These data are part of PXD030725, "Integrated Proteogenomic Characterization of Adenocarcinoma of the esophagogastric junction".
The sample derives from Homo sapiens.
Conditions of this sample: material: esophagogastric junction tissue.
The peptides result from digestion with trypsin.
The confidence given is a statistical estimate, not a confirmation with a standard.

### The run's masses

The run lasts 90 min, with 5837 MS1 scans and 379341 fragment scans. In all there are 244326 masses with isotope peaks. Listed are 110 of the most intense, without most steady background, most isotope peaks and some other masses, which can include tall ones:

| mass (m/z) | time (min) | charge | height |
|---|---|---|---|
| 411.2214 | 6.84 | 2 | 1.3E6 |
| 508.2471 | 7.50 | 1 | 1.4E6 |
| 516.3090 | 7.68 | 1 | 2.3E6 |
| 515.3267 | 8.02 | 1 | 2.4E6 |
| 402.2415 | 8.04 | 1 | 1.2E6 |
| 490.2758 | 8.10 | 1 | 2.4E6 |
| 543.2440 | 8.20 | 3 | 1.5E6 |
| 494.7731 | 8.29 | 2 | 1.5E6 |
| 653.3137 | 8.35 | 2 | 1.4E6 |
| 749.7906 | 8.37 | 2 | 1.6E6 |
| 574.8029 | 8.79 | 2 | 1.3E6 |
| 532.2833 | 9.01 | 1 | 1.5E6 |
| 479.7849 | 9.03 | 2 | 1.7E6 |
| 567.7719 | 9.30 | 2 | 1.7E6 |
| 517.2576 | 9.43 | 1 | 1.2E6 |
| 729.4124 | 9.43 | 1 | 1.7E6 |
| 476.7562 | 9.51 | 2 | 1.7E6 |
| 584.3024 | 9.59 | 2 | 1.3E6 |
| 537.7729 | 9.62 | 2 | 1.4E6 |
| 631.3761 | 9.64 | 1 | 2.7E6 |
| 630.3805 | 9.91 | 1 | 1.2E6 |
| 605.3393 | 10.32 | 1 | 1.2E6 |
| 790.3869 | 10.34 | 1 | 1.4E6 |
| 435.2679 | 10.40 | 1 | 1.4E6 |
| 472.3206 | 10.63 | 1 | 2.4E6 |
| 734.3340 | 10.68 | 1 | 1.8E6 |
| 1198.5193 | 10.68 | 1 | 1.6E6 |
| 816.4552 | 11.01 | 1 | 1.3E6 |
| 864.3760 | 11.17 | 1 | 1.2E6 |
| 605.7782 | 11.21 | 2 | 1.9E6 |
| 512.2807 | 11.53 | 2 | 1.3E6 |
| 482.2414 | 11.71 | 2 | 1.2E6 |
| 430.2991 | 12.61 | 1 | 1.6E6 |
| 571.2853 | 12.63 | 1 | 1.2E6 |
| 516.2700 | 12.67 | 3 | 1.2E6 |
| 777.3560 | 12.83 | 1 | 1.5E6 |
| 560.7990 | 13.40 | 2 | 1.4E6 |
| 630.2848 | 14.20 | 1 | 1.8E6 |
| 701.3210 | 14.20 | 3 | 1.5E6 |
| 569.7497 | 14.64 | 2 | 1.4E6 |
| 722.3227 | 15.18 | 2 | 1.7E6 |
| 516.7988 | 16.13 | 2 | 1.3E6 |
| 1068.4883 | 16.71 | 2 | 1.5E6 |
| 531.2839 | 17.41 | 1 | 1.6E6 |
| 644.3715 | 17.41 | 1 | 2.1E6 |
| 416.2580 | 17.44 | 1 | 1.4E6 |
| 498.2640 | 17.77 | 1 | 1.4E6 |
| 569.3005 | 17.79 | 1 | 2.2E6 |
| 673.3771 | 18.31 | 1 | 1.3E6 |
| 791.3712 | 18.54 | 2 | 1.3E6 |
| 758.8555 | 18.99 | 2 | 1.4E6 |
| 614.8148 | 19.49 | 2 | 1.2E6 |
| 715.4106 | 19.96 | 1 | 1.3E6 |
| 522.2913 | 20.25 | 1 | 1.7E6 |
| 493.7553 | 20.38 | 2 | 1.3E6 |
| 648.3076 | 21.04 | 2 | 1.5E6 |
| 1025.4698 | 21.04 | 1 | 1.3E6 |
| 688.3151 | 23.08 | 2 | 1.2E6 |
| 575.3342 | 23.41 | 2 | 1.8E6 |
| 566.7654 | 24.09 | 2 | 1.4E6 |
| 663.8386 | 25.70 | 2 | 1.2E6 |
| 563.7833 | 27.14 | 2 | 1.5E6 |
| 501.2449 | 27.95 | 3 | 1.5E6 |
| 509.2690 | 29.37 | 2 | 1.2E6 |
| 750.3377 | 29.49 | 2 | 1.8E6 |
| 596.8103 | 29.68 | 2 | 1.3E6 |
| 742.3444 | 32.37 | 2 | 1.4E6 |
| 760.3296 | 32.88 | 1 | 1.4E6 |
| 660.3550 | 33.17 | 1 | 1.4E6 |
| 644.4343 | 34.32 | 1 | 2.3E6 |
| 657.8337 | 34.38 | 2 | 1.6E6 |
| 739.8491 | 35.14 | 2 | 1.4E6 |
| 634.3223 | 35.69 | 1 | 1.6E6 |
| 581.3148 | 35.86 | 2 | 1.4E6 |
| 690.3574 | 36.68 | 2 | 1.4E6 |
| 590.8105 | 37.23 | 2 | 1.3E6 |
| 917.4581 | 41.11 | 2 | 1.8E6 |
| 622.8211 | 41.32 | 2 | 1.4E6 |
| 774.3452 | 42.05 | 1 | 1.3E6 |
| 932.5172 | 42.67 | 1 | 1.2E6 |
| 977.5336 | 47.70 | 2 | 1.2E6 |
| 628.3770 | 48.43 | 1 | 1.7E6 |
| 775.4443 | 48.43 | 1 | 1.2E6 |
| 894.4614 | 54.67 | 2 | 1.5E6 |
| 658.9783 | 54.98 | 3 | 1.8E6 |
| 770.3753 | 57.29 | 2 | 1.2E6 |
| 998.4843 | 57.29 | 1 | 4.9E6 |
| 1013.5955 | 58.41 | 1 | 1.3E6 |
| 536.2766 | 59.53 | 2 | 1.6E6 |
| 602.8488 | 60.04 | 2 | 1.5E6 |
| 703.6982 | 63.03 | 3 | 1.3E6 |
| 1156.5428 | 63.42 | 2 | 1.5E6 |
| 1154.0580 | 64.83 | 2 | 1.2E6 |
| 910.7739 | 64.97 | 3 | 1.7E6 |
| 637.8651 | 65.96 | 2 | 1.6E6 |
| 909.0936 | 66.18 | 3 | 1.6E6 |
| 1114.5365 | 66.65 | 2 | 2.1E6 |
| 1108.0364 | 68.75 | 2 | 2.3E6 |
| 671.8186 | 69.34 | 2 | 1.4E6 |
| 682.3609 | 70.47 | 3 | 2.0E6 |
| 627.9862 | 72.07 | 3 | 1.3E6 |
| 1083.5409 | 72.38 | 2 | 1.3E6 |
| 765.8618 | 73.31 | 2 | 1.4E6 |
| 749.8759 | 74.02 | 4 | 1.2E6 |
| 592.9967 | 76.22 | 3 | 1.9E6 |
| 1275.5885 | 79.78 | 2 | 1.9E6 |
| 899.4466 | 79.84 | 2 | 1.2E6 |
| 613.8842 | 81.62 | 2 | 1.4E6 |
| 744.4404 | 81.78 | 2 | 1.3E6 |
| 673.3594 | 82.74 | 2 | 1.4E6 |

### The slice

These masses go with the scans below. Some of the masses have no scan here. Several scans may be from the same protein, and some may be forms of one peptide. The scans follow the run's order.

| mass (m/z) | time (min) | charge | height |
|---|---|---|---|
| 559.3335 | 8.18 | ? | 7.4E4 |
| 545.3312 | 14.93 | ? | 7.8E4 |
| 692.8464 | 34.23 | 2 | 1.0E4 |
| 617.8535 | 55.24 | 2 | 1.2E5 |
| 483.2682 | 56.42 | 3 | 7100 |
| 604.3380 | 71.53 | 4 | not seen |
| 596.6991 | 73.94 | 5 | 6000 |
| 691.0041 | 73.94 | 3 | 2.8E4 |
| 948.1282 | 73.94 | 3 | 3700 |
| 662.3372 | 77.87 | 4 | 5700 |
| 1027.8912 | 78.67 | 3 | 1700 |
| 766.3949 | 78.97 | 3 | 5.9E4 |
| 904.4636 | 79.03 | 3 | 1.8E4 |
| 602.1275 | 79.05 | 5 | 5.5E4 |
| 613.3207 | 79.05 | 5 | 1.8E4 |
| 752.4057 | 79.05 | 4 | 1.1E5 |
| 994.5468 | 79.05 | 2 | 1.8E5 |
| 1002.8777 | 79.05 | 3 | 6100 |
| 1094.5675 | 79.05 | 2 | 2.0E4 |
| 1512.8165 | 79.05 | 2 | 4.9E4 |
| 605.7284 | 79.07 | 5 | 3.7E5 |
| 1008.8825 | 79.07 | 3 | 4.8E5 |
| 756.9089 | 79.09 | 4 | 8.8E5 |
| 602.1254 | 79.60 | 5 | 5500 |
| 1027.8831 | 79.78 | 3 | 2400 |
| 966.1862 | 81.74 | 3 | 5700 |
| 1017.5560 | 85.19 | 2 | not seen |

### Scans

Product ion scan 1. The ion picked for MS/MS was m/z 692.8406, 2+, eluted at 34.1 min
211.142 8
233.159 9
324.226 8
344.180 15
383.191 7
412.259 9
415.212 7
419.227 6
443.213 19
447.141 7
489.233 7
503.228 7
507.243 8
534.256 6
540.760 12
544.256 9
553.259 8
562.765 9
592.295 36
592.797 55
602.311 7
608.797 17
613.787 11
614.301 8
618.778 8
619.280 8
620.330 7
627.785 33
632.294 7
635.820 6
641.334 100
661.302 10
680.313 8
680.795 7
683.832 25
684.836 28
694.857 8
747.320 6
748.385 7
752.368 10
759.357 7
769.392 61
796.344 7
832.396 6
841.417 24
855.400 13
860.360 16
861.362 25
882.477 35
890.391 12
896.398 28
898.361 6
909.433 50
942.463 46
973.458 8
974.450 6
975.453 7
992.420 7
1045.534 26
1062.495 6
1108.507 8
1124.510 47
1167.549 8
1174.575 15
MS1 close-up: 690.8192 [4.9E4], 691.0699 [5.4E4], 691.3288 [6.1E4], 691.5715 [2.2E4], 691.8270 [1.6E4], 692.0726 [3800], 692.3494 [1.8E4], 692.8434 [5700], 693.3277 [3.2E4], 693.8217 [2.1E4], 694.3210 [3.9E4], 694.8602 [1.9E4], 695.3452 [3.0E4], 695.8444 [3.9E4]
Hits:
* FLSQDQINEYK: weak, 40%
From: Calmodulin-like protein 4 (CALML4, Q96GE6), if the peptide is right
Annotated peaks: 553.259 [y4]; 909.433 [y7]; 1124.510 [y9]; 562.765 [y9^2]; 683.832 [precursor-H2O^2]

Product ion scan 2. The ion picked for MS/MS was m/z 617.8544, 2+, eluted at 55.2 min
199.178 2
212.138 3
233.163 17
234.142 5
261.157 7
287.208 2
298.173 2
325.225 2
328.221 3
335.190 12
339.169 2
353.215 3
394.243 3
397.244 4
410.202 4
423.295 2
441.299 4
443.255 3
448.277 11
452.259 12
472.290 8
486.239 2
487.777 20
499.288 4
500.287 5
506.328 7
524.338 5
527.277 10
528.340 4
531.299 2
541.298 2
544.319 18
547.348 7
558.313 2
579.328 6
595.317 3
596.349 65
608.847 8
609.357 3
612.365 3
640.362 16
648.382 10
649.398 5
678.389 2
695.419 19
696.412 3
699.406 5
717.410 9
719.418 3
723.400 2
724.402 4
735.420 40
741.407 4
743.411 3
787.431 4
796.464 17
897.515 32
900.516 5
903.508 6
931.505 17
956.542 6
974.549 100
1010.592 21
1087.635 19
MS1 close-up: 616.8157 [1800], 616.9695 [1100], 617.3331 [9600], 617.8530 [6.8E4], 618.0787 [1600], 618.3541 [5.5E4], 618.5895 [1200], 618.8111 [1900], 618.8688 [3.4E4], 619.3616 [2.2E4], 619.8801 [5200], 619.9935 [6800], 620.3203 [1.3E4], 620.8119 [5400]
Hits:
* FLAS(-18.01)VSTVLTSK: strong, 85%
From: Hemoglobin subunit alpha (HBA1, P69905) (or a close relative)
Annotated peaks: 234.142 [y2]; 335.190 [y3]; 448.277 [y4]; 547.348 [y5]; 648.382 [y6]; 735.420 [y7]; 903.508 [y9]; 452.259 [y9^2]; 974.549 [y10]; 487.777 [y10^2]; 1087.635 [y11]; 544.319 [y11^2]; 261.157 [b2]; 500.287 [b5]; 787.431 [b8]; 900.516 [b9]; 717.410 [y7-H2O]; 443.255 [y9-H2O^2]; 956.542 [y10-H2O]; 233.163 [a2]; 472.290 [a5]; 608.847 [precursor-H2O^2]; 353.215 [int. LAS(-18.01)V]

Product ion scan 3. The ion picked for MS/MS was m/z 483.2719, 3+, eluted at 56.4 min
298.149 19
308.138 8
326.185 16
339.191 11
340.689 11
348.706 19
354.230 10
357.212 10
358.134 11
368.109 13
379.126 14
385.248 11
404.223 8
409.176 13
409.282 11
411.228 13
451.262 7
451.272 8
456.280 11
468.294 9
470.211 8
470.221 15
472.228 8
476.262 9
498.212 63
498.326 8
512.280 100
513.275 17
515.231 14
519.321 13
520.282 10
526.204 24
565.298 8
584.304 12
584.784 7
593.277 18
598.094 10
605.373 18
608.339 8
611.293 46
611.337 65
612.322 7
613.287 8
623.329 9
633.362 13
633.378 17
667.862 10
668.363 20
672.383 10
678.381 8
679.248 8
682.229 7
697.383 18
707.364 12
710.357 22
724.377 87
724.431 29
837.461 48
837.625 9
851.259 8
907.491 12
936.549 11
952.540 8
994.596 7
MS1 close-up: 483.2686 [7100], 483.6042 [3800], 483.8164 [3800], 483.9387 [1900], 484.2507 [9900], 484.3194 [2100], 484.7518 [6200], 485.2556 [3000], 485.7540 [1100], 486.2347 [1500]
Hits:
* LLSHC(+57.02)LLVTLAAH: very strong, 99%
From: Hemoglobin subunit alpha (HBA1, P69905) (or a close relative)
Annotated peaks: 298.149 [y3]; 411.228 [y4]; 512.280 [y5]; 724.431 [y7]; 667.862 [y12^2]; 451.262 [b4]; 611.293 [b5]; 724.377 [b6]; 837.461 [b7]; 593.277 [b5-H2O]; 357.212 [int. TLAA]; 498.212 [int. LSHC(+57.02)]

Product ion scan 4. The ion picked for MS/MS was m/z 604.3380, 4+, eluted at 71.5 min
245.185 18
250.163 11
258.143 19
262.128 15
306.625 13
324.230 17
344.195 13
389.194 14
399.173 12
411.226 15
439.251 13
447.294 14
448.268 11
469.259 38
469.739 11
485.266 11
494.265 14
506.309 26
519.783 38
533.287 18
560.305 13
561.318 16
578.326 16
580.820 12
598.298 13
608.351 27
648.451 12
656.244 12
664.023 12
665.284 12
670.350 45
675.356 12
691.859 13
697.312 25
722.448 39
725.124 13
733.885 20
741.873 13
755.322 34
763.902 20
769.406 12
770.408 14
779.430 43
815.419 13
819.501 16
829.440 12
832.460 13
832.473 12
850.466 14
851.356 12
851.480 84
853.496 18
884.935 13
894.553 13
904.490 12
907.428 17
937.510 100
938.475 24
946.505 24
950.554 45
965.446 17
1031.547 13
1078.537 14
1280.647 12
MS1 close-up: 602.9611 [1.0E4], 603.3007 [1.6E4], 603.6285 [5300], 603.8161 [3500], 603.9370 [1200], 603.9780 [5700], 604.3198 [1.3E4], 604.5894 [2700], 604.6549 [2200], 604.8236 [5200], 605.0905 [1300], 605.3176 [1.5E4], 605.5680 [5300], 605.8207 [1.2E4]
Hits:
* LLVTLAAHLPAEFTPAVHASLDK: strong, 90%
From: Hemoglobin subunit alpha (HBA1, P69905) (or a close relative)
Annotated peaks: 533.287 [y5]; 670.350 [y6]; 769.406 [y7]; 937.510 [y9]; 469.259 [y9^2]; 519.783 [y10^2]; 741.873 [y14^2]; 819.501 [b8]; 258.143 [y5-H2O^2]; 506.309 [b10-H2O^2]

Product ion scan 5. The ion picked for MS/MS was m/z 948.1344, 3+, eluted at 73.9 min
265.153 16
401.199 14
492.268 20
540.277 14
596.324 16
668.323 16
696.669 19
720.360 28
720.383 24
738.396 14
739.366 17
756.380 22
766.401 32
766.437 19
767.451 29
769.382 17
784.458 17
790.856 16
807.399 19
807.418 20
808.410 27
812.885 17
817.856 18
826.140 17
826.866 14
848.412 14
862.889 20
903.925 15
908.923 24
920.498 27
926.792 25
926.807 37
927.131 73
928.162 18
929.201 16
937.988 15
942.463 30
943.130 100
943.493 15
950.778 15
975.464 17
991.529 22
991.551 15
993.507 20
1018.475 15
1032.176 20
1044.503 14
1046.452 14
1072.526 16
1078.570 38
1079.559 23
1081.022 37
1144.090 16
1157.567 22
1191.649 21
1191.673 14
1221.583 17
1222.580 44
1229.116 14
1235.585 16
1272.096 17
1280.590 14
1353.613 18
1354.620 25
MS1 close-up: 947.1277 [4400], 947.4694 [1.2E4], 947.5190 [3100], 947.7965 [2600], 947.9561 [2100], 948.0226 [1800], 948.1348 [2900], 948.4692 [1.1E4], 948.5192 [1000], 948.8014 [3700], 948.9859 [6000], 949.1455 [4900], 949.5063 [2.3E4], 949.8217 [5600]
Hits:
* DALTNAVAHVDDM(+15.99)PNALSALSDLHAHK: weak, 55%
* DALTNAVAHVDDMP(+15.99)NALSALSDLHAHK: weak, 40%
Same sequence; the site is what is uncertain.
From: Hemoglobin subunit alpha (HBA1, P69905) (or a close relative)
Annotated peaks (best match): 492.268 [y4]; 720.383 [y6]; 807.418 [y7]; 920.498 [y8]; 991.529 [y9]; 1078.570 [y10]; 1191.649 [y11]; 596.324 [y11^2]; 975.464 [y18^2]; 1221.583 [y23^2]; 1272.096 [y24^2]; 848.412 [y24^3]; 401.199 [b4]; 756.380 [b8]; 1222.580 [b12]; 790.856 [b15^2]; 1018.475 [b20^2]; 668.323 [b7-NH3]; 739.366 [b8-NH3]; 817.856 [b16-NH3^2]; 1235.585 [b24-H2O^2]; 926.792 [precursor-CH4SO^3]; 942.463 [precursor-NH3^3]; 927.131 [precursor-CH4SO^3 M+1]

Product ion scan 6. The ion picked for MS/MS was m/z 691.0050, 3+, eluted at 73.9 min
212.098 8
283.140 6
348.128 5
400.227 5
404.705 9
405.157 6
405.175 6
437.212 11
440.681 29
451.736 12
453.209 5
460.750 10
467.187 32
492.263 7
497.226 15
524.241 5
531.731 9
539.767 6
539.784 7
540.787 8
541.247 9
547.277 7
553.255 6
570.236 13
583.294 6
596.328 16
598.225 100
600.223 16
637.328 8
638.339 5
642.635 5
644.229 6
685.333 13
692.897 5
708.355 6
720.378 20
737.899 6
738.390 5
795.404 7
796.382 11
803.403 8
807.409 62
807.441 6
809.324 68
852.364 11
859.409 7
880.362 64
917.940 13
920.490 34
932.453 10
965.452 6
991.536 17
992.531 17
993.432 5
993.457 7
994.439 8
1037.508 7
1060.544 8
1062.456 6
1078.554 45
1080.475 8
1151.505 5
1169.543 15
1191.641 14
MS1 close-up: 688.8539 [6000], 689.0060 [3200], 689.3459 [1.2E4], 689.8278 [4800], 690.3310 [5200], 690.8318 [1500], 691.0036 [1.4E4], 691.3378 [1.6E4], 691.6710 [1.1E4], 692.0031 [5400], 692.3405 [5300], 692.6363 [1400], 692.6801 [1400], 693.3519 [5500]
Hits:
* HVDDMPNALSALSDLHAHK: very strong, 99%
From: Hemoglobin subunit alpha (HBA1, P69905) (or a close relative)
Annotated peaks: 492.263 [y4]; 720.378 [y6]; 807.409 [y7]; 920.490 [y8]; 460.750 [y8^2]; 991.536 [y9]; 1078.554 [y10]; 539.784 [y10^2]; 1191.641 [y11]; 596.328 [y11^2]; 917.940 [y17^2]; 467.187 [b4]; 598.225 [b5]; 809.324 [b7]; 880.362 [b8]; 440.681 [b8^2]; 993.457 [b9]; 497.226 [b9^2]; 1080.475 [b10]; 1151.505 [b11]; 1060.544 [y10-H2O]; 1062.456 [b10-H2O]; 531.731 [b10-H2O^2]; 570.236 [a5]; 852.364 [a8]; 965.452 [a9]; 685.333 [precursor-NH3^3]; 283.140 [int. PNA]; 437.212 [int. DLHA]; 453.209 [int. SDLH]; 992.531 [y9 M+1]

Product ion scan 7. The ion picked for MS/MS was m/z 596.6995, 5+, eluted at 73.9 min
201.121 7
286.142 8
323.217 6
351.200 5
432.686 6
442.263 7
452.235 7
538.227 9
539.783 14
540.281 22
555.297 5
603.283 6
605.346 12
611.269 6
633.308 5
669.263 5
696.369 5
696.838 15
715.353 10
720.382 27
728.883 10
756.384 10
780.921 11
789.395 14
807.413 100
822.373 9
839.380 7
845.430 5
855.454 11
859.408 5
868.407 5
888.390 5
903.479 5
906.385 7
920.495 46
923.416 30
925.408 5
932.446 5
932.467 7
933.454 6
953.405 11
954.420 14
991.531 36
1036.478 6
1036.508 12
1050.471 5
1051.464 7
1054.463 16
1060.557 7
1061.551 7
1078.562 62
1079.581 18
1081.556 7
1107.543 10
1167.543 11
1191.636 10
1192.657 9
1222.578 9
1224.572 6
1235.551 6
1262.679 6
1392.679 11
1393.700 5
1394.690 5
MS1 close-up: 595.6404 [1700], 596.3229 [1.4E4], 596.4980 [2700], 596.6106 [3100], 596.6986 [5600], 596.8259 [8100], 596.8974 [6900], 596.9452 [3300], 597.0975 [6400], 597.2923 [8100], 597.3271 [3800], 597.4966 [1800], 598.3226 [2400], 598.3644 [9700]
Hits:
* VADALTNAVAHVDDMPN(-17.03)ALSALSDLHAHK: weak, 40%
From: Hemoglobin subunit alpha (HBA1, P69905) (or a close relative), if the peptide is right
Annotated peaks: 605.346 [y5]; 720.382 [y6]; 807.413 [y7]; 920.495 [y8]; 991.531 [y9]; 1078.562 [y10]; 539.783 [y10^2]; 1191.636 [y11]; 1262.679 [y12]; 728.883 [y14^2]; 286.142 [b3]; 756.384 [b8]; 855.454 [b9]; 1392.679 [b14]; 696.838 [b14^2]; 859.408 [b17^2]; 789.395 [y7-H2O]; 903.479 [y8-NH3]; 452.235 [y8-NH3^2]; 1060.557 [y10-H2O]; 1061.551 [y10-NH3]; 201.121 [int. LS]

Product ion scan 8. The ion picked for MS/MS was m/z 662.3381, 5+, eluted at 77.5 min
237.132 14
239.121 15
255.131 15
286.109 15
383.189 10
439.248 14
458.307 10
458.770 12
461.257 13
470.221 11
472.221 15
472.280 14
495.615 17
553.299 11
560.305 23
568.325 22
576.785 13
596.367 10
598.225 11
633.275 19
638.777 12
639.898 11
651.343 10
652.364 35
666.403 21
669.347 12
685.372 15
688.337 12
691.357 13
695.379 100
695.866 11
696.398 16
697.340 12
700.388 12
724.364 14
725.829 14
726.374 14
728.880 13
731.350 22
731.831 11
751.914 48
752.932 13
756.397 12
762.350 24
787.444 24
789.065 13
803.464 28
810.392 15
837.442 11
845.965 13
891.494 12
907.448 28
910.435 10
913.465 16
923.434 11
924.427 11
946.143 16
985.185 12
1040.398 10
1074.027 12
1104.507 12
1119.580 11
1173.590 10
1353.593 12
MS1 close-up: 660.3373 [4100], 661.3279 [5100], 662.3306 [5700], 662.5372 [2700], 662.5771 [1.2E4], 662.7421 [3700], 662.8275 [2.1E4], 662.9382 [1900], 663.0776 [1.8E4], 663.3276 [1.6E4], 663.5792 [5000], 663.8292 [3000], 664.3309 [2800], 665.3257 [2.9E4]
Hits:
* VADALTNAVAHVDDMPNALSALSDLHAHK(+42.01)LR: weak, 40%
From: Hemoglobin subunit alpha (HBA1, P69905) (or a close relative), if the peptide is right
Annotated peaks: 458.307 [y3]; 666.403 [y5]; 803.464 [y6]; 458.770 [y7^2]; 695.379 [y12^2]; 751.914 [y13^2]; 787.444 [y14^2]; 756.397 [b8]; 762.350 [b15^2]; 553.299 [b6-H2O]; 837.442 [b9-H2O]; 688.337 [b14-NH3^2]

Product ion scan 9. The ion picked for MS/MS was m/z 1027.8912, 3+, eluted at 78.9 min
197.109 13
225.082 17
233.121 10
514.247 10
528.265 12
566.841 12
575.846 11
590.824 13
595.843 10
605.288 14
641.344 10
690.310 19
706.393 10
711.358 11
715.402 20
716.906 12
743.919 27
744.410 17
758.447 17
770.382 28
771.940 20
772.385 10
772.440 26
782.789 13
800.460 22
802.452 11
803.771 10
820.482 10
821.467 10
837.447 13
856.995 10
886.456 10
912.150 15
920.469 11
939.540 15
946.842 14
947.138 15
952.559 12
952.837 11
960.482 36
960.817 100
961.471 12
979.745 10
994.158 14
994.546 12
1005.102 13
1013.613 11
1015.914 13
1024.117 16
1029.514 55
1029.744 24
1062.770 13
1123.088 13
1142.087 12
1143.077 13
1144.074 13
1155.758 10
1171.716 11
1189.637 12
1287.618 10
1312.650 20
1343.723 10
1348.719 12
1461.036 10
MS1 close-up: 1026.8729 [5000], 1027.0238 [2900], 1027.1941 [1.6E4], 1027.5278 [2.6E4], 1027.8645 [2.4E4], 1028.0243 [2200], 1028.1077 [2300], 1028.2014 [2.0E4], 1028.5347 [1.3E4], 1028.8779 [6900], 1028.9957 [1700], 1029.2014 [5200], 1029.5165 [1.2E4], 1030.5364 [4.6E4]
Hits: no reliable match

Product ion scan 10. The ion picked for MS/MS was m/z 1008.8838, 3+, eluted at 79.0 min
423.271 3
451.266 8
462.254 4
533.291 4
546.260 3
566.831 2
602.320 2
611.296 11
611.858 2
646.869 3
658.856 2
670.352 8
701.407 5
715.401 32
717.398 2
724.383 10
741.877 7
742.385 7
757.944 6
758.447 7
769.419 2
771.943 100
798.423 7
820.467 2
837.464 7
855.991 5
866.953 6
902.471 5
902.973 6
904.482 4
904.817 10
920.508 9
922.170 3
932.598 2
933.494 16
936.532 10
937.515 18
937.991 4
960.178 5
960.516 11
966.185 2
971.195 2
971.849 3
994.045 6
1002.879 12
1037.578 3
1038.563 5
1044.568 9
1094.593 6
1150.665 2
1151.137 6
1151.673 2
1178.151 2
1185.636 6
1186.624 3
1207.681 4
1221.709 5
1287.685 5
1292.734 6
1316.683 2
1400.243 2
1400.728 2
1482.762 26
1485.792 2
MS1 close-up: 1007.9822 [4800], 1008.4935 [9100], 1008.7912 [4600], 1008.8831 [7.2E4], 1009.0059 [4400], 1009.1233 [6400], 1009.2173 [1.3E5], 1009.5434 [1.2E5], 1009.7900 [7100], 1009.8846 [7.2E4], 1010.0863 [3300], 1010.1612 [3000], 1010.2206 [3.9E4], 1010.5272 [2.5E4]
Relative to scan 4, this peptide measures about 610.31 Da heavier. The peaks in common include that scan's y5, y6, y7, y9 and y14^2.
Hits:
* LLSHC(+57.02)LLVTLAAHLPAEFTPAVHASLDK: very strong, 99%
From: Hemoglobin subunit alpha (HBA1, P69905) (or a close relative)
Annotated peaks: 462.254 [y4]; 533.291 [y5]; 670.352 [y6]; 769.419 [y7]; 937.515 [y9]; 1038.563 [y10]; 1185.636 [y11]; 1482.762 [y14]; 741.877 [y14^2]; 798.423 [y15^2]; 866.953 [y16^2]; 902.471 [y17^2]; 937.991 [y18^2]; 1094.593 [y21^2]; 1151.137 [y22^2]; 1207.681 [y23^2]; 1287.685 [y24^2]; 904.482 [y25^3]; 933.494 [y26^3]; 451.266 [b4]; 611.296 [b5]; 724.383 [b6]; 837.464 [b7]; 936.532 [b8]; 1037.578 [b9]; 1150.665 [b10]; 1221.709 [b11]; 1292.734 [b12]; 646.869 [b12^2]; 715.401 [b13^2]; 771.943 [b14^2]; 820.467 [b15^2]; 855.991 [b16^2]; 920.508 [b17^2]; 994.045 [b18^2]; 1044.568 [b19^2]; 1178.151 [b22^2]; 566.831 [b10-H2O^2]; 423.271 [a4]; 1002.879 [precursor-H2O^3]; 742.385 [y14^2 M+1]; 902.973 [y17^2 M+1]; 904.817 [y25^3 M+1]; 1151.673 [b10 M+1]

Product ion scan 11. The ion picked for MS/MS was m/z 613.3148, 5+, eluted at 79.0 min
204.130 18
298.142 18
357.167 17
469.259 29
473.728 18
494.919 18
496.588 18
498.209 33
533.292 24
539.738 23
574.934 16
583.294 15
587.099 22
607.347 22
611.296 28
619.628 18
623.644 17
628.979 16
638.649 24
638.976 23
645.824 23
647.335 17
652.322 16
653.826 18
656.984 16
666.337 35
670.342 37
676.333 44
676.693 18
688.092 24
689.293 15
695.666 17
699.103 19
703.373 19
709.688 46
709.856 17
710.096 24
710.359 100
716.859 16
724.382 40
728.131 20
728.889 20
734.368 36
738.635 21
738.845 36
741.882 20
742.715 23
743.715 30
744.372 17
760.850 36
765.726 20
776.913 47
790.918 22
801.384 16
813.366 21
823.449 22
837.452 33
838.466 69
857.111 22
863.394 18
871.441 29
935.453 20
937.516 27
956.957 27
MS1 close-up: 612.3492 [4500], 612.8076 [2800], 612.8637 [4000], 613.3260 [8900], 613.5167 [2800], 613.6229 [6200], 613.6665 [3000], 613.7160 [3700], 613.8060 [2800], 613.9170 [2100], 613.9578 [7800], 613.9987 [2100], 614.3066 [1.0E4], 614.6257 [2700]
Hits: none found

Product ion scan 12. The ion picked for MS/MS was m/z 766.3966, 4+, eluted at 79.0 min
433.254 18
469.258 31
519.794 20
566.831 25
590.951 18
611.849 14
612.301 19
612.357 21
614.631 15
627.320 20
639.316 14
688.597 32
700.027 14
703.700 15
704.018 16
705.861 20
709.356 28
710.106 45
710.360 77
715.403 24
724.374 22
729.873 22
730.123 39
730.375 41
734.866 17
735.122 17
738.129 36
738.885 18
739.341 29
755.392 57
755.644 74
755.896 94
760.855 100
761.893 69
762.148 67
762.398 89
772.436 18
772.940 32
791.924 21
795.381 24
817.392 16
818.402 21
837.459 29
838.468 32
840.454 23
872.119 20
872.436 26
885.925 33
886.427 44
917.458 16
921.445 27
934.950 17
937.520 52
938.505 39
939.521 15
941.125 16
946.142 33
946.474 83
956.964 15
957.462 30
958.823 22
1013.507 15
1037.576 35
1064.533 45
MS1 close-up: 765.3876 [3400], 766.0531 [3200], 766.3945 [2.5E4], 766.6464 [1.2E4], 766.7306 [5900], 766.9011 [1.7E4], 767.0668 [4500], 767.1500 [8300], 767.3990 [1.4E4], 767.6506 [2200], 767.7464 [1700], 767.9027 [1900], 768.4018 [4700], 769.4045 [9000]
Hits:
* LLSHC(+57.02)LLVTLAAHLPAEFTPAVHASLDK with a calcium ion in place of two protons (+37.947 Da) (unlocalised): weak, 40%
From: Hemoglobin subunit alpha (HBA1, P69905) (or a close relative), if the peptide is right
Annotated peaks: 840.454 [y8]; 937.520 [y9]; 469.258 [y9^2]; 760.855 [y14^2]; 817.392 [y15^2]; 885.925 [y16^2]; 590.951 [y16^3]; 921.445 [y17^2]; 614.631 [y17^3]; 956.964 [y18^2]; 1013.507 [y19^2]; 946.142 [y26^3]; 738.129 [y27^4]; 724.374 [b6]; 837.459 [b7]; 1037.576 [b9]; 715.403 [b13^2]; 709.356 [b19^3]; 433.254 [b4-H2O]; 566.831 [b10-H2O^2]; 761.893 [precursor-H2O^4]; 762.148 [precursor-NH3^4]; 762.398 [precursor-NH3^4 M+1]; 886.427 [y16^2 M+1]; 946.474 [y26^3 M+1]; 957.462 [y18^2 M+1]

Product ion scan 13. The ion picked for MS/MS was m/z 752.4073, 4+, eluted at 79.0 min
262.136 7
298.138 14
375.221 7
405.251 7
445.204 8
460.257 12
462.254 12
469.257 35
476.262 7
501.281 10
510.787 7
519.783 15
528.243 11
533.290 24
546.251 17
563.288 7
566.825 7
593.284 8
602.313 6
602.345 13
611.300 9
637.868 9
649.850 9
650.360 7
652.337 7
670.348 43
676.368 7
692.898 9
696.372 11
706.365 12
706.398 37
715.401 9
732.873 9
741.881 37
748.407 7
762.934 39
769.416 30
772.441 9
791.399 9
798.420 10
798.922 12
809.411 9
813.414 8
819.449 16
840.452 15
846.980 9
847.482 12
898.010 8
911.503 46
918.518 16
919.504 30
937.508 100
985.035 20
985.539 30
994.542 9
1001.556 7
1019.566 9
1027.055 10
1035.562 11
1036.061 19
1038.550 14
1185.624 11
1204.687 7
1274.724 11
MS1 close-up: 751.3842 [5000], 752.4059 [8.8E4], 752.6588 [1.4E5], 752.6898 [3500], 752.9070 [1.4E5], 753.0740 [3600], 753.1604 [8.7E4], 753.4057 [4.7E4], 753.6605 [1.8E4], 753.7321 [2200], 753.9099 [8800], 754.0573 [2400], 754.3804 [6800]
Against scan 10, this peptide measures about 18.03 Da lighter. Recurring here: that scan's y5, y6, y7, y9, y10, y11, y14^2 and y15^2. Moved by the same mass: that scan's b6 to 706.365, b7 to 819.449, b8 to 918.518, b9 to 1019.566, b12 to 1274.724.
Hits:
* LLS(-18.01)HC(+57.02)LLVTLAAHLPAEFTPAVHASLDK: moderate, 80%
From: Hemoglobin subunit alpha (HBA1, P69905) (or a close relative), if the peptide is right
Annotated peaks: 262.136 [y2]; 375.221 [y3]; 462.254 [y4]; 533.290 [y5]; 670.348 [y6]; 769.416 [y7]; 840.452 [y8]; 937.508 [y9]; 469.257 [y9^2]; 1038.550 [y10]; 519.783 [y10^2]; 1185.624 [y11]; 741.881 [y14^2]; 798.420 [y15^2]; 994.542 [y19^2]; 593.284 [b5]; 706.365 [b6]; 819.449 [b7]; 918.518 [b8]; 1019.566 [b9]; 566.825 [b10^2]; 602.345 [b11^2]; 1274.724 [b12]; 637.868 [b12^2]; 706.398 [b13^2]; 762.934 [b14^2]; 846.980 [b16^2]; 911.503 [b17^2]; 985.035 [b18^2]; 1035.562 [b19^2]; 652.337 [y6-H2O]; 919.504 [y9-H2O]; 460.257 [y9-H2O^2]; 732.873 [y14-H2O^2]; 1036.061 [y20-H2O^2]; 1001.556 [b9-H2O]; 501.281 [b9-H2O^2]; 298.138 [int. PAE]; 445.204 [int. PAEF]; 476.262 [int. PAVHA]; 546.251 [int. PAEFT]; 563.288 [int. PAVHAS]; 798.922 [y15^2 M+1]; 847.482 [b16^2 M+1]; 985.539 [b18^2 M+1]

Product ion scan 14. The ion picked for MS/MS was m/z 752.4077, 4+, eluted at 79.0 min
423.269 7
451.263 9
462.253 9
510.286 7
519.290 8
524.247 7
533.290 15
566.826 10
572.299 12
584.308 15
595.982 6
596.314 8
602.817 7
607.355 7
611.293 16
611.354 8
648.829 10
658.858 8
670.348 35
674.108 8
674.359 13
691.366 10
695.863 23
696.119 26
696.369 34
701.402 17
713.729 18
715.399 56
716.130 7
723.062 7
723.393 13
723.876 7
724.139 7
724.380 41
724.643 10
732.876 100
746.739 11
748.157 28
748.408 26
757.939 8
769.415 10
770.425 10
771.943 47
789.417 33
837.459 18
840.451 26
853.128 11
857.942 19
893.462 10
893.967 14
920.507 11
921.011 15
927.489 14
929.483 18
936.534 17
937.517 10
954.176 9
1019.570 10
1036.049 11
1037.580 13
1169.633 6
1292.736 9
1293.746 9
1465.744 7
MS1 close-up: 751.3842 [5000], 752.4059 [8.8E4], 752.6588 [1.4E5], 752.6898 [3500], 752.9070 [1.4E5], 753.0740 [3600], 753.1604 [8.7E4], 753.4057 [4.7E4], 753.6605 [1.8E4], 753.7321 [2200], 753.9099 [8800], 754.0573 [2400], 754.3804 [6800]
Compared with scan 10, the neutral mass is about 18.03 Da lighter. Shared peaks include scan 10's b13^2, b14^2, b17^2, y4, y5, y6, y7 and y9. Shifted by that mass, divided by the ion's charge: scan 10's y14^2 to 732.876, y15^2 to 789.417, y16^2 to 857.942, y17^2 to 893.462, y26^3 to 927.489.
Hits:
* LLSHC(+57.02)LLVTLAAHLPAEFT(-18.01)PAVHASLDK: strong, 85%
From: Hemoglobin subunit alpha (HBA1, P69905) (or a close relative)
Annotated peaks: 462.253 [y4]; 533.290 [y5]; 670.348 [y6]; 769.415 [y7]; 840.451 [y8]; 937.517 [y9]; 584.308 [y11^2]; 648.829 [y12^2]; 732.876 [y14^2]; 789.417 [y15^2]; 857.942 [y16^2]; 572.299 [y16^3]; 893.462 [y17^2]; 595.982 [y17^3]; 1036.049 [y20^2]; 674.108 [y25^4]; 927.489 [y26^3]; 695.863 [y26^4]; 724.139 [y27^4]; 451.263 [b4]; 611.293 [b5]; 724.380 [b6]; 837.459 [b7]; 936.534 [b8]; 1037.580 [b9]; 519.290 [b9^2]; 611.354 [b11^2]; 1292.736 [b12]; 715.399 [b13^2]; 771.943 [b14^2]; 920.507 [b17^2]; 723.062 [b20^3]; 746.739 [b21^3]; 954.176 [b27^3]; 723.876 [y14-H2O^2]; 1019.570 [b9-H2O]; 510.286 [b9-H2O^2]; 566.826 [b10-H2O^2]; 423.269 [a4]; 748.157 [precursor-NH3^4]; 596.314 [y17^3 M+1]; 674.359 [y25^4 M+1]; 696.119 [y26^4 M+1]; 696.369 [y26^4 M+2]; 723.393 [b20^3 M+1]; 748.408 [precursor-NH3^4 M+1]; 893.967 [y17^2 M+1]; 921.011 [b17^2 M+1]; 1293.746 [b12 M+1]

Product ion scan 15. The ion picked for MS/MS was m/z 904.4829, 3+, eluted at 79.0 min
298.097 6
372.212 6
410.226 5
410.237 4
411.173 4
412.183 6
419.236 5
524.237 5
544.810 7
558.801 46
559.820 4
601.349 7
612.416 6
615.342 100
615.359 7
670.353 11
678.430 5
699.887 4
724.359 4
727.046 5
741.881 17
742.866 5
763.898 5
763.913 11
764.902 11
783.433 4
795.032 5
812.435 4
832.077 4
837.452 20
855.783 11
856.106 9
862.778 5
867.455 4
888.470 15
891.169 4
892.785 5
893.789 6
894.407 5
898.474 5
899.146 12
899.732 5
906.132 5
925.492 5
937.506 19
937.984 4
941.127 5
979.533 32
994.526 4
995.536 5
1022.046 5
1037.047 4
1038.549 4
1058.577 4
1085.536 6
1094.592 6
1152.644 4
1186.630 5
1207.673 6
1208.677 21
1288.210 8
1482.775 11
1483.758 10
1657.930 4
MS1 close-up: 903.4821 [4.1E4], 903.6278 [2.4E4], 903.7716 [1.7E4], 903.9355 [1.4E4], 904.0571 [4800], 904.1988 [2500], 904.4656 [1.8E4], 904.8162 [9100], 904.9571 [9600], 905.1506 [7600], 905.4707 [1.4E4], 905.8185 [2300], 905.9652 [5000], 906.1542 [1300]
Relative to scan 4, this peptide measures about 297.10 Da heavier. The peaks in common include scan 4's y6, y9 and y14^2.
Hits:
* HC(+57.02)LLVTLAAHLPAEFTPAVHASLDK: very strong, 99%
From: Hemoglobin subunit alpha (HBA1, P69905) (or a close relative)
Annotated peaks: 670.353 [y6]; 937.506 [y9]; 1038.549 [y10]; 1482.775 [y14]; 741.881 [y14^2]; 937.984 [y18^2]; 994.526 [y19^2]; 1094.592 [y21^2]; 1207.673 [y23^2]; 298.097 [b2]; 411.173 [b3]; 837.452 [b7]; 419.236 [b7^2]; 979.533 [b9]; 558.801 [b10^2]; 615.342 [b11^2]; 763.913 [b14^2]; 410.226 [b7-H2O^2]; 898.474 [precursor-H2O^3]

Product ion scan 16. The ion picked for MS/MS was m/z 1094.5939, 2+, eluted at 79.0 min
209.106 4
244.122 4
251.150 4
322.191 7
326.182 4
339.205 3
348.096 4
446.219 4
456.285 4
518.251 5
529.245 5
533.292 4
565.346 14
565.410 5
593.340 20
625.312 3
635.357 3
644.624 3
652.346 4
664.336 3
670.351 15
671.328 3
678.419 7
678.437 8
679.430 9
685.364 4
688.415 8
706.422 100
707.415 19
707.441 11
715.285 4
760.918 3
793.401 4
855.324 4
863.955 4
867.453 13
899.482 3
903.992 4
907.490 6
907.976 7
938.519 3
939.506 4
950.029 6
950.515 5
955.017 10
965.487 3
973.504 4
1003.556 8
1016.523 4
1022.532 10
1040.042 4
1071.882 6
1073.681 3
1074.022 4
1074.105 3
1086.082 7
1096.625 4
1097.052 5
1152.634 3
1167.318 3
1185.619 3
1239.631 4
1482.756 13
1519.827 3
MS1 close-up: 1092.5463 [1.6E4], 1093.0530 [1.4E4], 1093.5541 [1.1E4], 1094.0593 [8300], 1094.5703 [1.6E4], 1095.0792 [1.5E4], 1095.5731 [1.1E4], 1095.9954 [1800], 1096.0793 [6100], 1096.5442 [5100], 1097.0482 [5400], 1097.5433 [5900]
Compared with scan 4, this peptide measures about 226.15 Da lighter. Recurring here: that scan's y5 and y6. Moved by the same mass: that scan's b8 to 593.340 (b6 here).
Hits:
* VTLAAHLPAEFTPAVHASLDK: strong, 90%
From: Hemoglobin subunit alpha (HBA1, P69905) (or a close relative)
Annotated peaks: 533.292 [y5]; 670.351 [y6]; 1185.619 [y11]; 1482.756 [y14]; 456.285 [b5]; 593.340 [b6]; 706.422 [b7]; 1003.556 [b10]; 907.490 [b18^2]; 652.346 [y6-H2O]; 688.415 [b7-H2O]; 955.017 [b19-H2O^2]; 565.346 [a6]; 1086.082 [precursor-NH3^2]; 251.150 [int. HL]

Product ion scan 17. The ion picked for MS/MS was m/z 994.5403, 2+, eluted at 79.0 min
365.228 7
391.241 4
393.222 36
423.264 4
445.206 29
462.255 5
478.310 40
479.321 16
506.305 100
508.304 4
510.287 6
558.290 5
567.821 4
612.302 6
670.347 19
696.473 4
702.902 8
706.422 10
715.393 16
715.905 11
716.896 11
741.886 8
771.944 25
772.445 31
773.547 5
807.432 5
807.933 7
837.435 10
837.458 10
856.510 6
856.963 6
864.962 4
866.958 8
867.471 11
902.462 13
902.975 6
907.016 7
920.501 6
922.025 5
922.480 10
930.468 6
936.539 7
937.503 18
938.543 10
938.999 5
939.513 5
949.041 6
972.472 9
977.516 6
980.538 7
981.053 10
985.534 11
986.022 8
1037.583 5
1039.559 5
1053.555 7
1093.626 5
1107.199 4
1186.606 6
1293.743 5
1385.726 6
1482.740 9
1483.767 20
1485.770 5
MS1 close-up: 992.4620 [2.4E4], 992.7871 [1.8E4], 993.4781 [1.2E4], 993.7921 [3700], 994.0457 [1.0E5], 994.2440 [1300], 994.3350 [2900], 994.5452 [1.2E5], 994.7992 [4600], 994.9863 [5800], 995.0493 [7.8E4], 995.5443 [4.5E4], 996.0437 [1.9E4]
Against scan 16, the neutral mass is about 200.11 Da lighter. The peaks in common include scan 16's y6 and y14. Shifted by that mass, divided by the ion's charge: that scan's b7 to 506.305 (b5 here), b18^2 to 807.432 (b16^2 here).
Hits:
* LAAHLPAEFTPAVHASLDK: very strong, 99%
From: Hemoglobin subunit alpha (HBA1, P69905) (or a close relative)
Annotated peaks: 462.255 [y4]; 670.347 [y6]; 937.503 [y9]; 1385.726 [y13]; 1482.740 [y14]; 741.886 [y14^2]; 866.958 [y16^2]; 902.462 [y17^2]; 393.222 [b4]; 506.305 [b5]; 807.432 [b16^2]; 920.501 [y9-NH3]; 365.228 [a4]; 478.310 [a5]; 985.534 [precursor-H2O^2]; 986.022 [precursor-NH3^2]; 445.206 [int. PAEF]; 807.933 [b16^2 M+1]

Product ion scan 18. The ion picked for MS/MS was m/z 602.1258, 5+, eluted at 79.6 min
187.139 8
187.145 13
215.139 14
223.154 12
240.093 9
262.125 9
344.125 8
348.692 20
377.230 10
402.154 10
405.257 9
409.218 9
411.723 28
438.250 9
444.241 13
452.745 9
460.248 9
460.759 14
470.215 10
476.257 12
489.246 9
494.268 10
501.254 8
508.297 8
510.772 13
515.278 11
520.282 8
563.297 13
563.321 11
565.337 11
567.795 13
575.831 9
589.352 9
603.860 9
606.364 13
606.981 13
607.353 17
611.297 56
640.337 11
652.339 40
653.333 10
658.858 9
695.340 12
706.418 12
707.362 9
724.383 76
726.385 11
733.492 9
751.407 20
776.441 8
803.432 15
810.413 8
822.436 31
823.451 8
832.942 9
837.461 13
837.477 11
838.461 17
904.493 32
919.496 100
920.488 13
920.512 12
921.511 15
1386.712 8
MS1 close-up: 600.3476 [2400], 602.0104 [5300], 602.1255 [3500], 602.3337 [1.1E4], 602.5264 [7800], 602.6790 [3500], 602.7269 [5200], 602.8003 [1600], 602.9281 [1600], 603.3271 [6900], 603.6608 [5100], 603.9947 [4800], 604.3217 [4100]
Hits:
* LLSHC(+57.02)LLVTLAAHLPAEFTPAVHASLD(-18.01)K: very weak, 20%
* LLSHC(+57.02)LLVTLAAHLPAEFTPAVHAS(-18.01)LDK: very weak, 15%
Same sequence; the site is what is uncertain.
From: Hemoglobin subunit alpha (HBA1, P69905) (or a close relative), if the peptide is right
Annotated peaks (best match): 444.241 [y4]; 515.278 [y5]; 652.339 [y6]; 751.407 [y7]; 822.436 [y8]; 411.723 [y8^2]; 919.496 [y9]; 460.248 [y9^2]; 510.772 [y10^2]; 611.297 [b5]; 724.383 [b6]; 837.461 [b7]; 575.831 [b10^2]; 920.512 [b17^2]; 215.139 [int. TL]; 409.218 [int. HASL]; 476.257 [int. PAVHA]

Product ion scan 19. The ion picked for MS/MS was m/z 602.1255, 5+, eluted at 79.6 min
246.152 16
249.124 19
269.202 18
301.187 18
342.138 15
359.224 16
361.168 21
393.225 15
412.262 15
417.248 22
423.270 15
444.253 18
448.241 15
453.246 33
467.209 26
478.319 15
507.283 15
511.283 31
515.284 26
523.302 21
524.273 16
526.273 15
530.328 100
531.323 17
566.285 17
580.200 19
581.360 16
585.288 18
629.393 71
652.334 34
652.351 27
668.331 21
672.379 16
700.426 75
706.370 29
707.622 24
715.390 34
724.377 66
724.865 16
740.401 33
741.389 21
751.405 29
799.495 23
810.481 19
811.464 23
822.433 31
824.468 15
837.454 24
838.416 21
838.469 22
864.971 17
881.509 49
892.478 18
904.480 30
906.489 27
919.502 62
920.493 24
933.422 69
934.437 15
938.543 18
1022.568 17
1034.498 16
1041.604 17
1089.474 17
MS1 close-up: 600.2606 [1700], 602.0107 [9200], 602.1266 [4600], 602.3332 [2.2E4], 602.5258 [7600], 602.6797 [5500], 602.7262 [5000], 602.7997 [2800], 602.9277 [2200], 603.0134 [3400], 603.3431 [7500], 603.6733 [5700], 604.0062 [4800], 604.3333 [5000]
Hits:
* LLSHC(+57.02)LLVTLAAHLPAEFTPAVHASLD(-18.01)K: very weak, 15%
* LLSHC(+57.02)LLVTLAAHLPAEFTPAVHAS(-18.01)LDK: very weak, 10%
Same sequence; the site is what is uncertain.
From: Hemoglobin subunit alpha (HBA1, P69905) (or a close relative), if the peptide is right
Annotated peaks (best match): 444.253 [y4]; 515.284 [y5]; 652.334 [y6]; 751.405 [y7]; 822.433 [y8]; 919.502 [y9]; 724.377 [b6]; 837.454 [b7]; 715.390 [b13^2]; 920.493 [b17^2]; 706.370 [b6-H2O]; 811.464 [b15-H2O^2]

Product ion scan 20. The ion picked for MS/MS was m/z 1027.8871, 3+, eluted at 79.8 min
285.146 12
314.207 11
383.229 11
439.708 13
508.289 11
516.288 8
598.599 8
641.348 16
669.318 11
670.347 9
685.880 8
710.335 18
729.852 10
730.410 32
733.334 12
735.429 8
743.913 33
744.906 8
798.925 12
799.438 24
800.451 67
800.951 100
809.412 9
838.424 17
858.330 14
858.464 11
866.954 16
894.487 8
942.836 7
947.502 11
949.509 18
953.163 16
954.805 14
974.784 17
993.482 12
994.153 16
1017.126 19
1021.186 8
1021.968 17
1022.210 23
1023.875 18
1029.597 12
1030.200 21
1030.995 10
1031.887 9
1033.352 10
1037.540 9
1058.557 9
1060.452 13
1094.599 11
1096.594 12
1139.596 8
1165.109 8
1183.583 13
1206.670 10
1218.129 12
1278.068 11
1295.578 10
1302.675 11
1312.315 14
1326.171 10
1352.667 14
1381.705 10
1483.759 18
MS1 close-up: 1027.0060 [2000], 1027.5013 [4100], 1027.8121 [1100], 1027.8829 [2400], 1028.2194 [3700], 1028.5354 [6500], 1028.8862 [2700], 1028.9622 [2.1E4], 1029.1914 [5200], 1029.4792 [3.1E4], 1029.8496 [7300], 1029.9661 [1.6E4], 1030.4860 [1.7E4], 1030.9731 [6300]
Hits:
* LLSH(+57.02)C(+57.02)LLVTLAAHLPAEFTPAVHASLDK: very weak, 35%
* (+57.02)-LLSHC(+57.02)LLVTLAAHLPAEFTPAVHASLDK: very weak, 5%
Same sequence; the site is what is uncertain.
From: Hemoglobin subunit alpha (HBA1, P69905) (or a close relative), if the peptide is right
Annotated peaks (best match): 670.347 [y6]; 866.954 [y16^2]; 314.207 [b3]; 508.289 [b4]; 894.487 [b7]; 1094.599 [b9]; 743.913 [b13^2]; 800.451 [b14^2]; 1206.670 [b22^2]; 1022.210 [precursor-NH3^3]; 800.951 [b14^2 M+1]

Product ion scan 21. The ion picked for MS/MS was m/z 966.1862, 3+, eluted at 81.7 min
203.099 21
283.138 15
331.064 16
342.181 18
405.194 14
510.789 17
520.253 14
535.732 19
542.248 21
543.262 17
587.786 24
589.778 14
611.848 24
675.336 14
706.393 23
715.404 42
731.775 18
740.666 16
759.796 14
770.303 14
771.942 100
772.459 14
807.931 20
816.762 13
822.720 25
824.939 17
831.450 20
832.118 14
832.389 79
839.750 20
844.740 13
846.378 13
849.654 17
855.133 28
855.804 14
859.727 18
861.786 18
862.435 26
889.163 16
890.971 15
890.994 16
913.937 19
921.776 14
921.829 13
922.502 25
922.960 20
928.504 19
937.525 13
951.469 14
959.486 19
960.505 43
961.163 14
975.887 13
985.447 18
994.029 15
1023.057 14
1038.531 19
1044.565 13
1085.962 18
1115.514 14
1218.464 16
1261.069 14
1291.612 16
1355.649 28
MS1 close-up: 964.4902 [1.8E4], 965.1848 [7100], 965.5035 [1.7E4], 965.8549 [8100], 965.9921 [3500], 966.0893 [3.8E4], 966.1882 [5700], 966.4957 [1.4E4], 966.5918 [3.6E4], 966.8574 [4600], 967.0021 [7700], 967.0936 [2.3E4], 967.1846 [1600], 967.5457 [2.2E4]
Hits:
* LLSHC(+57.02)LLVTLAAHLPAEFTPAVHASLD: weak, 40%
From: Hemoglobin subunit alpha (HBA1, P69905) (or a close relative), if the peptide is right
Annotated peaks: 405.194 [y4]; 542.248 [y5]; 715.404 [b13^2]; 771.942 [b14^2]; 994.029 [b18^2]; 1044.565 [b19^2]; 520.253 [y10-H2O^2]; 706.393 [b13-H2O^2]; 960.505 [precursor-NH3^3]

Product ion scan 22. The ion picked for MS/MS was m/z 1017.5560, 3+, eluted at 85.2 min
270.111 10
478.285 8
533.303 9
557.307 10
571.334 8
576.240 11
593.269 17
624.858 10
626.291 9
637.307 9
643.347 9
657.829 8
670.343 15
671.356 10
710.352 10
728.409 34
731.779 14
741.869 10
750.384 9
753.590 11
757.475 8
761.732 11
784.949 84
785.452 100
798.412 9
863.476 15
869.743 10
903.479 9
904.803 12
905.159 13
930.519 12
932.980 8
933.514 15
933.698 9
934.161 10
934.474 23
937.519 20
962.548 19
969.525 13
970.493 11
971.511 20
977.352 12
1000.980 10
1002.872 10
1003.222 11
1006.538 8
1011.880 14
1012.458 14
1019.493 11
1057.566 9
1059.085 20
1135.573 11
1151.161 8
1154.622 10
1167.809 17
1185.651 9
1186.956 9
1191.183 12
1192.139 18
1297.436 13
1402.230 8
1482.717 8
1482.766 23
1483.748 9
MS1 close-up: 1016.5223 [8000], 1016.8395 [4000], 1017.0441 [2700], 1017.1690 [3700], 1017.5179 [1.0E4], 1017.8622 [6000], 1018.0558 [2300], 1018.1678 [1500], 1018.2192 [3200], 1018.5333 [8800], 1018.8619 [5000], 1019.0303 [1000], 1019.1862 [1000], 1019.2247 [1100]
Hits:
* (+26.02)-LLSHC(+57.02)LLVTLAAHLPAEFTPAVHASLDK: very weak, 30%
From: Hemoglobin subunit alpha (HBA1, P69905) (or a close relative), if the peptide is right
Annotated peaks: 533.303 [y5]; 670.343 [y6]; 937.519 [y9]; 657.829 [y12^2]; 1482.766 [y14]; 741.869 [y14^2]; 798.412 [y15^2]; 637.307 [b5]; 750.384 [b6]; 863.476 [b7]; 962.548 [b8]; 728.409 [b13^2]; 784.949 [b14^2]; 933.514 [b17^2]; 1057.566 [b19^2]; 1011.880 [precursor-NH3^3]; 785.452 [b14^2 M+1]

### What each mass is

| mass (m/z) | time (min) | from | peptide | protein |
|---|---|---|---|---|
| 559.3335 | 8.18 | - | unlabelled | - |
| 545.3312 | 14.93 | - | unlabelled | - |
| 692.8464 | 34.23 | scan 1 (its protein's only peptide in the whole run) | FLSQDQINEYK (only a guess) | CALML4, if the peptide is right (rests on one peptide) |
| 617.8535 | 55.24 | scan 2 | FLAS(-18.01)VSTVLTSK | HBA1 (or a close relative) |
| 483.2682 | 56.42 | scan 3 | LLSHC(+57.02)LLVTLAAH | HBA1 (or a close relative) |
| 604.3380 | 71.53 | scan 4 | LLVTLAAHLPAEFTPAVHASLDK | HBA1 (or a close relative) |
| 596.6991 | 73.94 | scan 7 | VADALTNAVAHVDDMPN(-17.03)ALSALSDLHAHK (only a guess) | HBA1 (or a close relative), if the peptide is right |
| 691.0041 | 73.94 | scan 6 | HVDDMPNALSALSDLHAHK | HBA1 (or a close relative) |
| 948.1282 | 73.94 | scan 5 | DALTNAVAHVDDM(+15.99)PNALSALSDLHAHK (site uncertain) | HBA1 (or a close relative) |
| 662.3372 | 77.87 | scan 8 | VADALTNAVAHVDDMPNALSALSDLHAHK(+42.01)LR (only a guess) | HBA1 (or a close relative), if the peptide is right |
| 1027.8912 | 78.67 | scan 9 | unlabelled | - |
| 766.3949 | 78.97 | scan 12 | LLSHC(+57.02)LLVTLAAHLPAEFTPAVHASLDK with a calcium ion in place of two protons (+37.947 Da); the site is not settled (only a guess) | HBA1 (or a close relative), if the peptide is right |
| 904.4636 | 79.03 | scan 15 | HC(+57.02)LLVTLAAHLPAEFTPAVHASLDK | HBA1 (or a close relative) |
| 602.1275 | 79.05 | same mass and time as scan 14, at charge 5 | LLSHC(+57.02)LLVTLAAHLPAEFT(-18.01)PAVHASLDK | HBA1 (or a close relative) |
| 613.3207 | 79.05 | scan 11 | unlabelled | - |
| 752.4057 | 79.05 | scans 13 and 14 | LLSHC(+57.02)LLVTLAAHLPAEFT(-18.01)PAVHASLDK | HBA1 (or a close relative) |
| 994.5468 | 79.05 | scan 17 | LAAHLPAEFTPAVHASLDK | HBA1 (or a close relative) |
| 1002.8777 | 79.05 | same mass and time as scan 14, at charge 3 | LLSHC(+57.02)LLVTLAAHLPAEFT(-18.01)PAVHASLDK | HBA1 (or a close relative) |
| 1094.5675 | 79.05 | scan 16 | VTLAAHLPAEFTPAVHASLDK | HBA1 (or a close relative) |
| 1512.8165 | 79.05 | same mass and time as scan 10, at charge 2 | LLSHC(+57.02)LLVTLAAHLPAEFTPAVHASLDK | HBA1 (or a close relative) |
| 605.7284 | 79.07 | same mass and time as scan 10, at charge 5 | LLSHC(+57.02)LLVTLAAHLPAEFTPAVHASLDK | HBA1 (or a close relative) |
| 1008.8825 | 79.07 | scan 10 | LLSHC(+57.02)LLVTLAAHLPAEFTPAVHASLDK | HBA1 (or a close relative) |
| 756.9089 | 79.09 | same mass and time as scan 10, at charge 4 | LLSHC(+57.02)LLVTLAAHLPAEFTPAVHASLDK | HBA1 (or a close relative) |
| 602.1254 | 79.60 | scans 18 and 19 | LLSHC(+57.02)LLVTLAAHLPAEFTPAVHASLD(-18.01)K (only a guess) | HBA1 (or a close relative), if the peptide is right |
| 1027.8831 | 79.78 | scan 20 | LLSH(+57.02)C(+57.02)LLVTLAAHLPAEFTPAVHASLDK (only a guess) | HBA1 (or a close relative), if the peptide is right |
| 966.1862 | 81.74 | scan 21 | LLSHC(+57.02)LLVTLAAHLPAEFTPAVHASLD (only a guess) | HBA1 (or a close relative), if the peptide is right |
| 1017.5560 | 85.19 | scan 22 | (+26.02)-LLSHC(+57.02)LLVTLAAHLPAEFTPAVHASLDK (only a guess) | HBA1 (or a close relative), if the peptide is right |

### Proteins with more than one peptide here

- Scans 2, 3, 4, 5, 6, 10, 14, 15, 16 and 17: 9 peptides of Hemoglobin subunit alpha (HBA1, P69905). These scans cover residues 65-91 and 101-140 of its 142 residues. Scans 7, 8, 12, 13, 18, 19, 20, 21 and 22 may belong here too.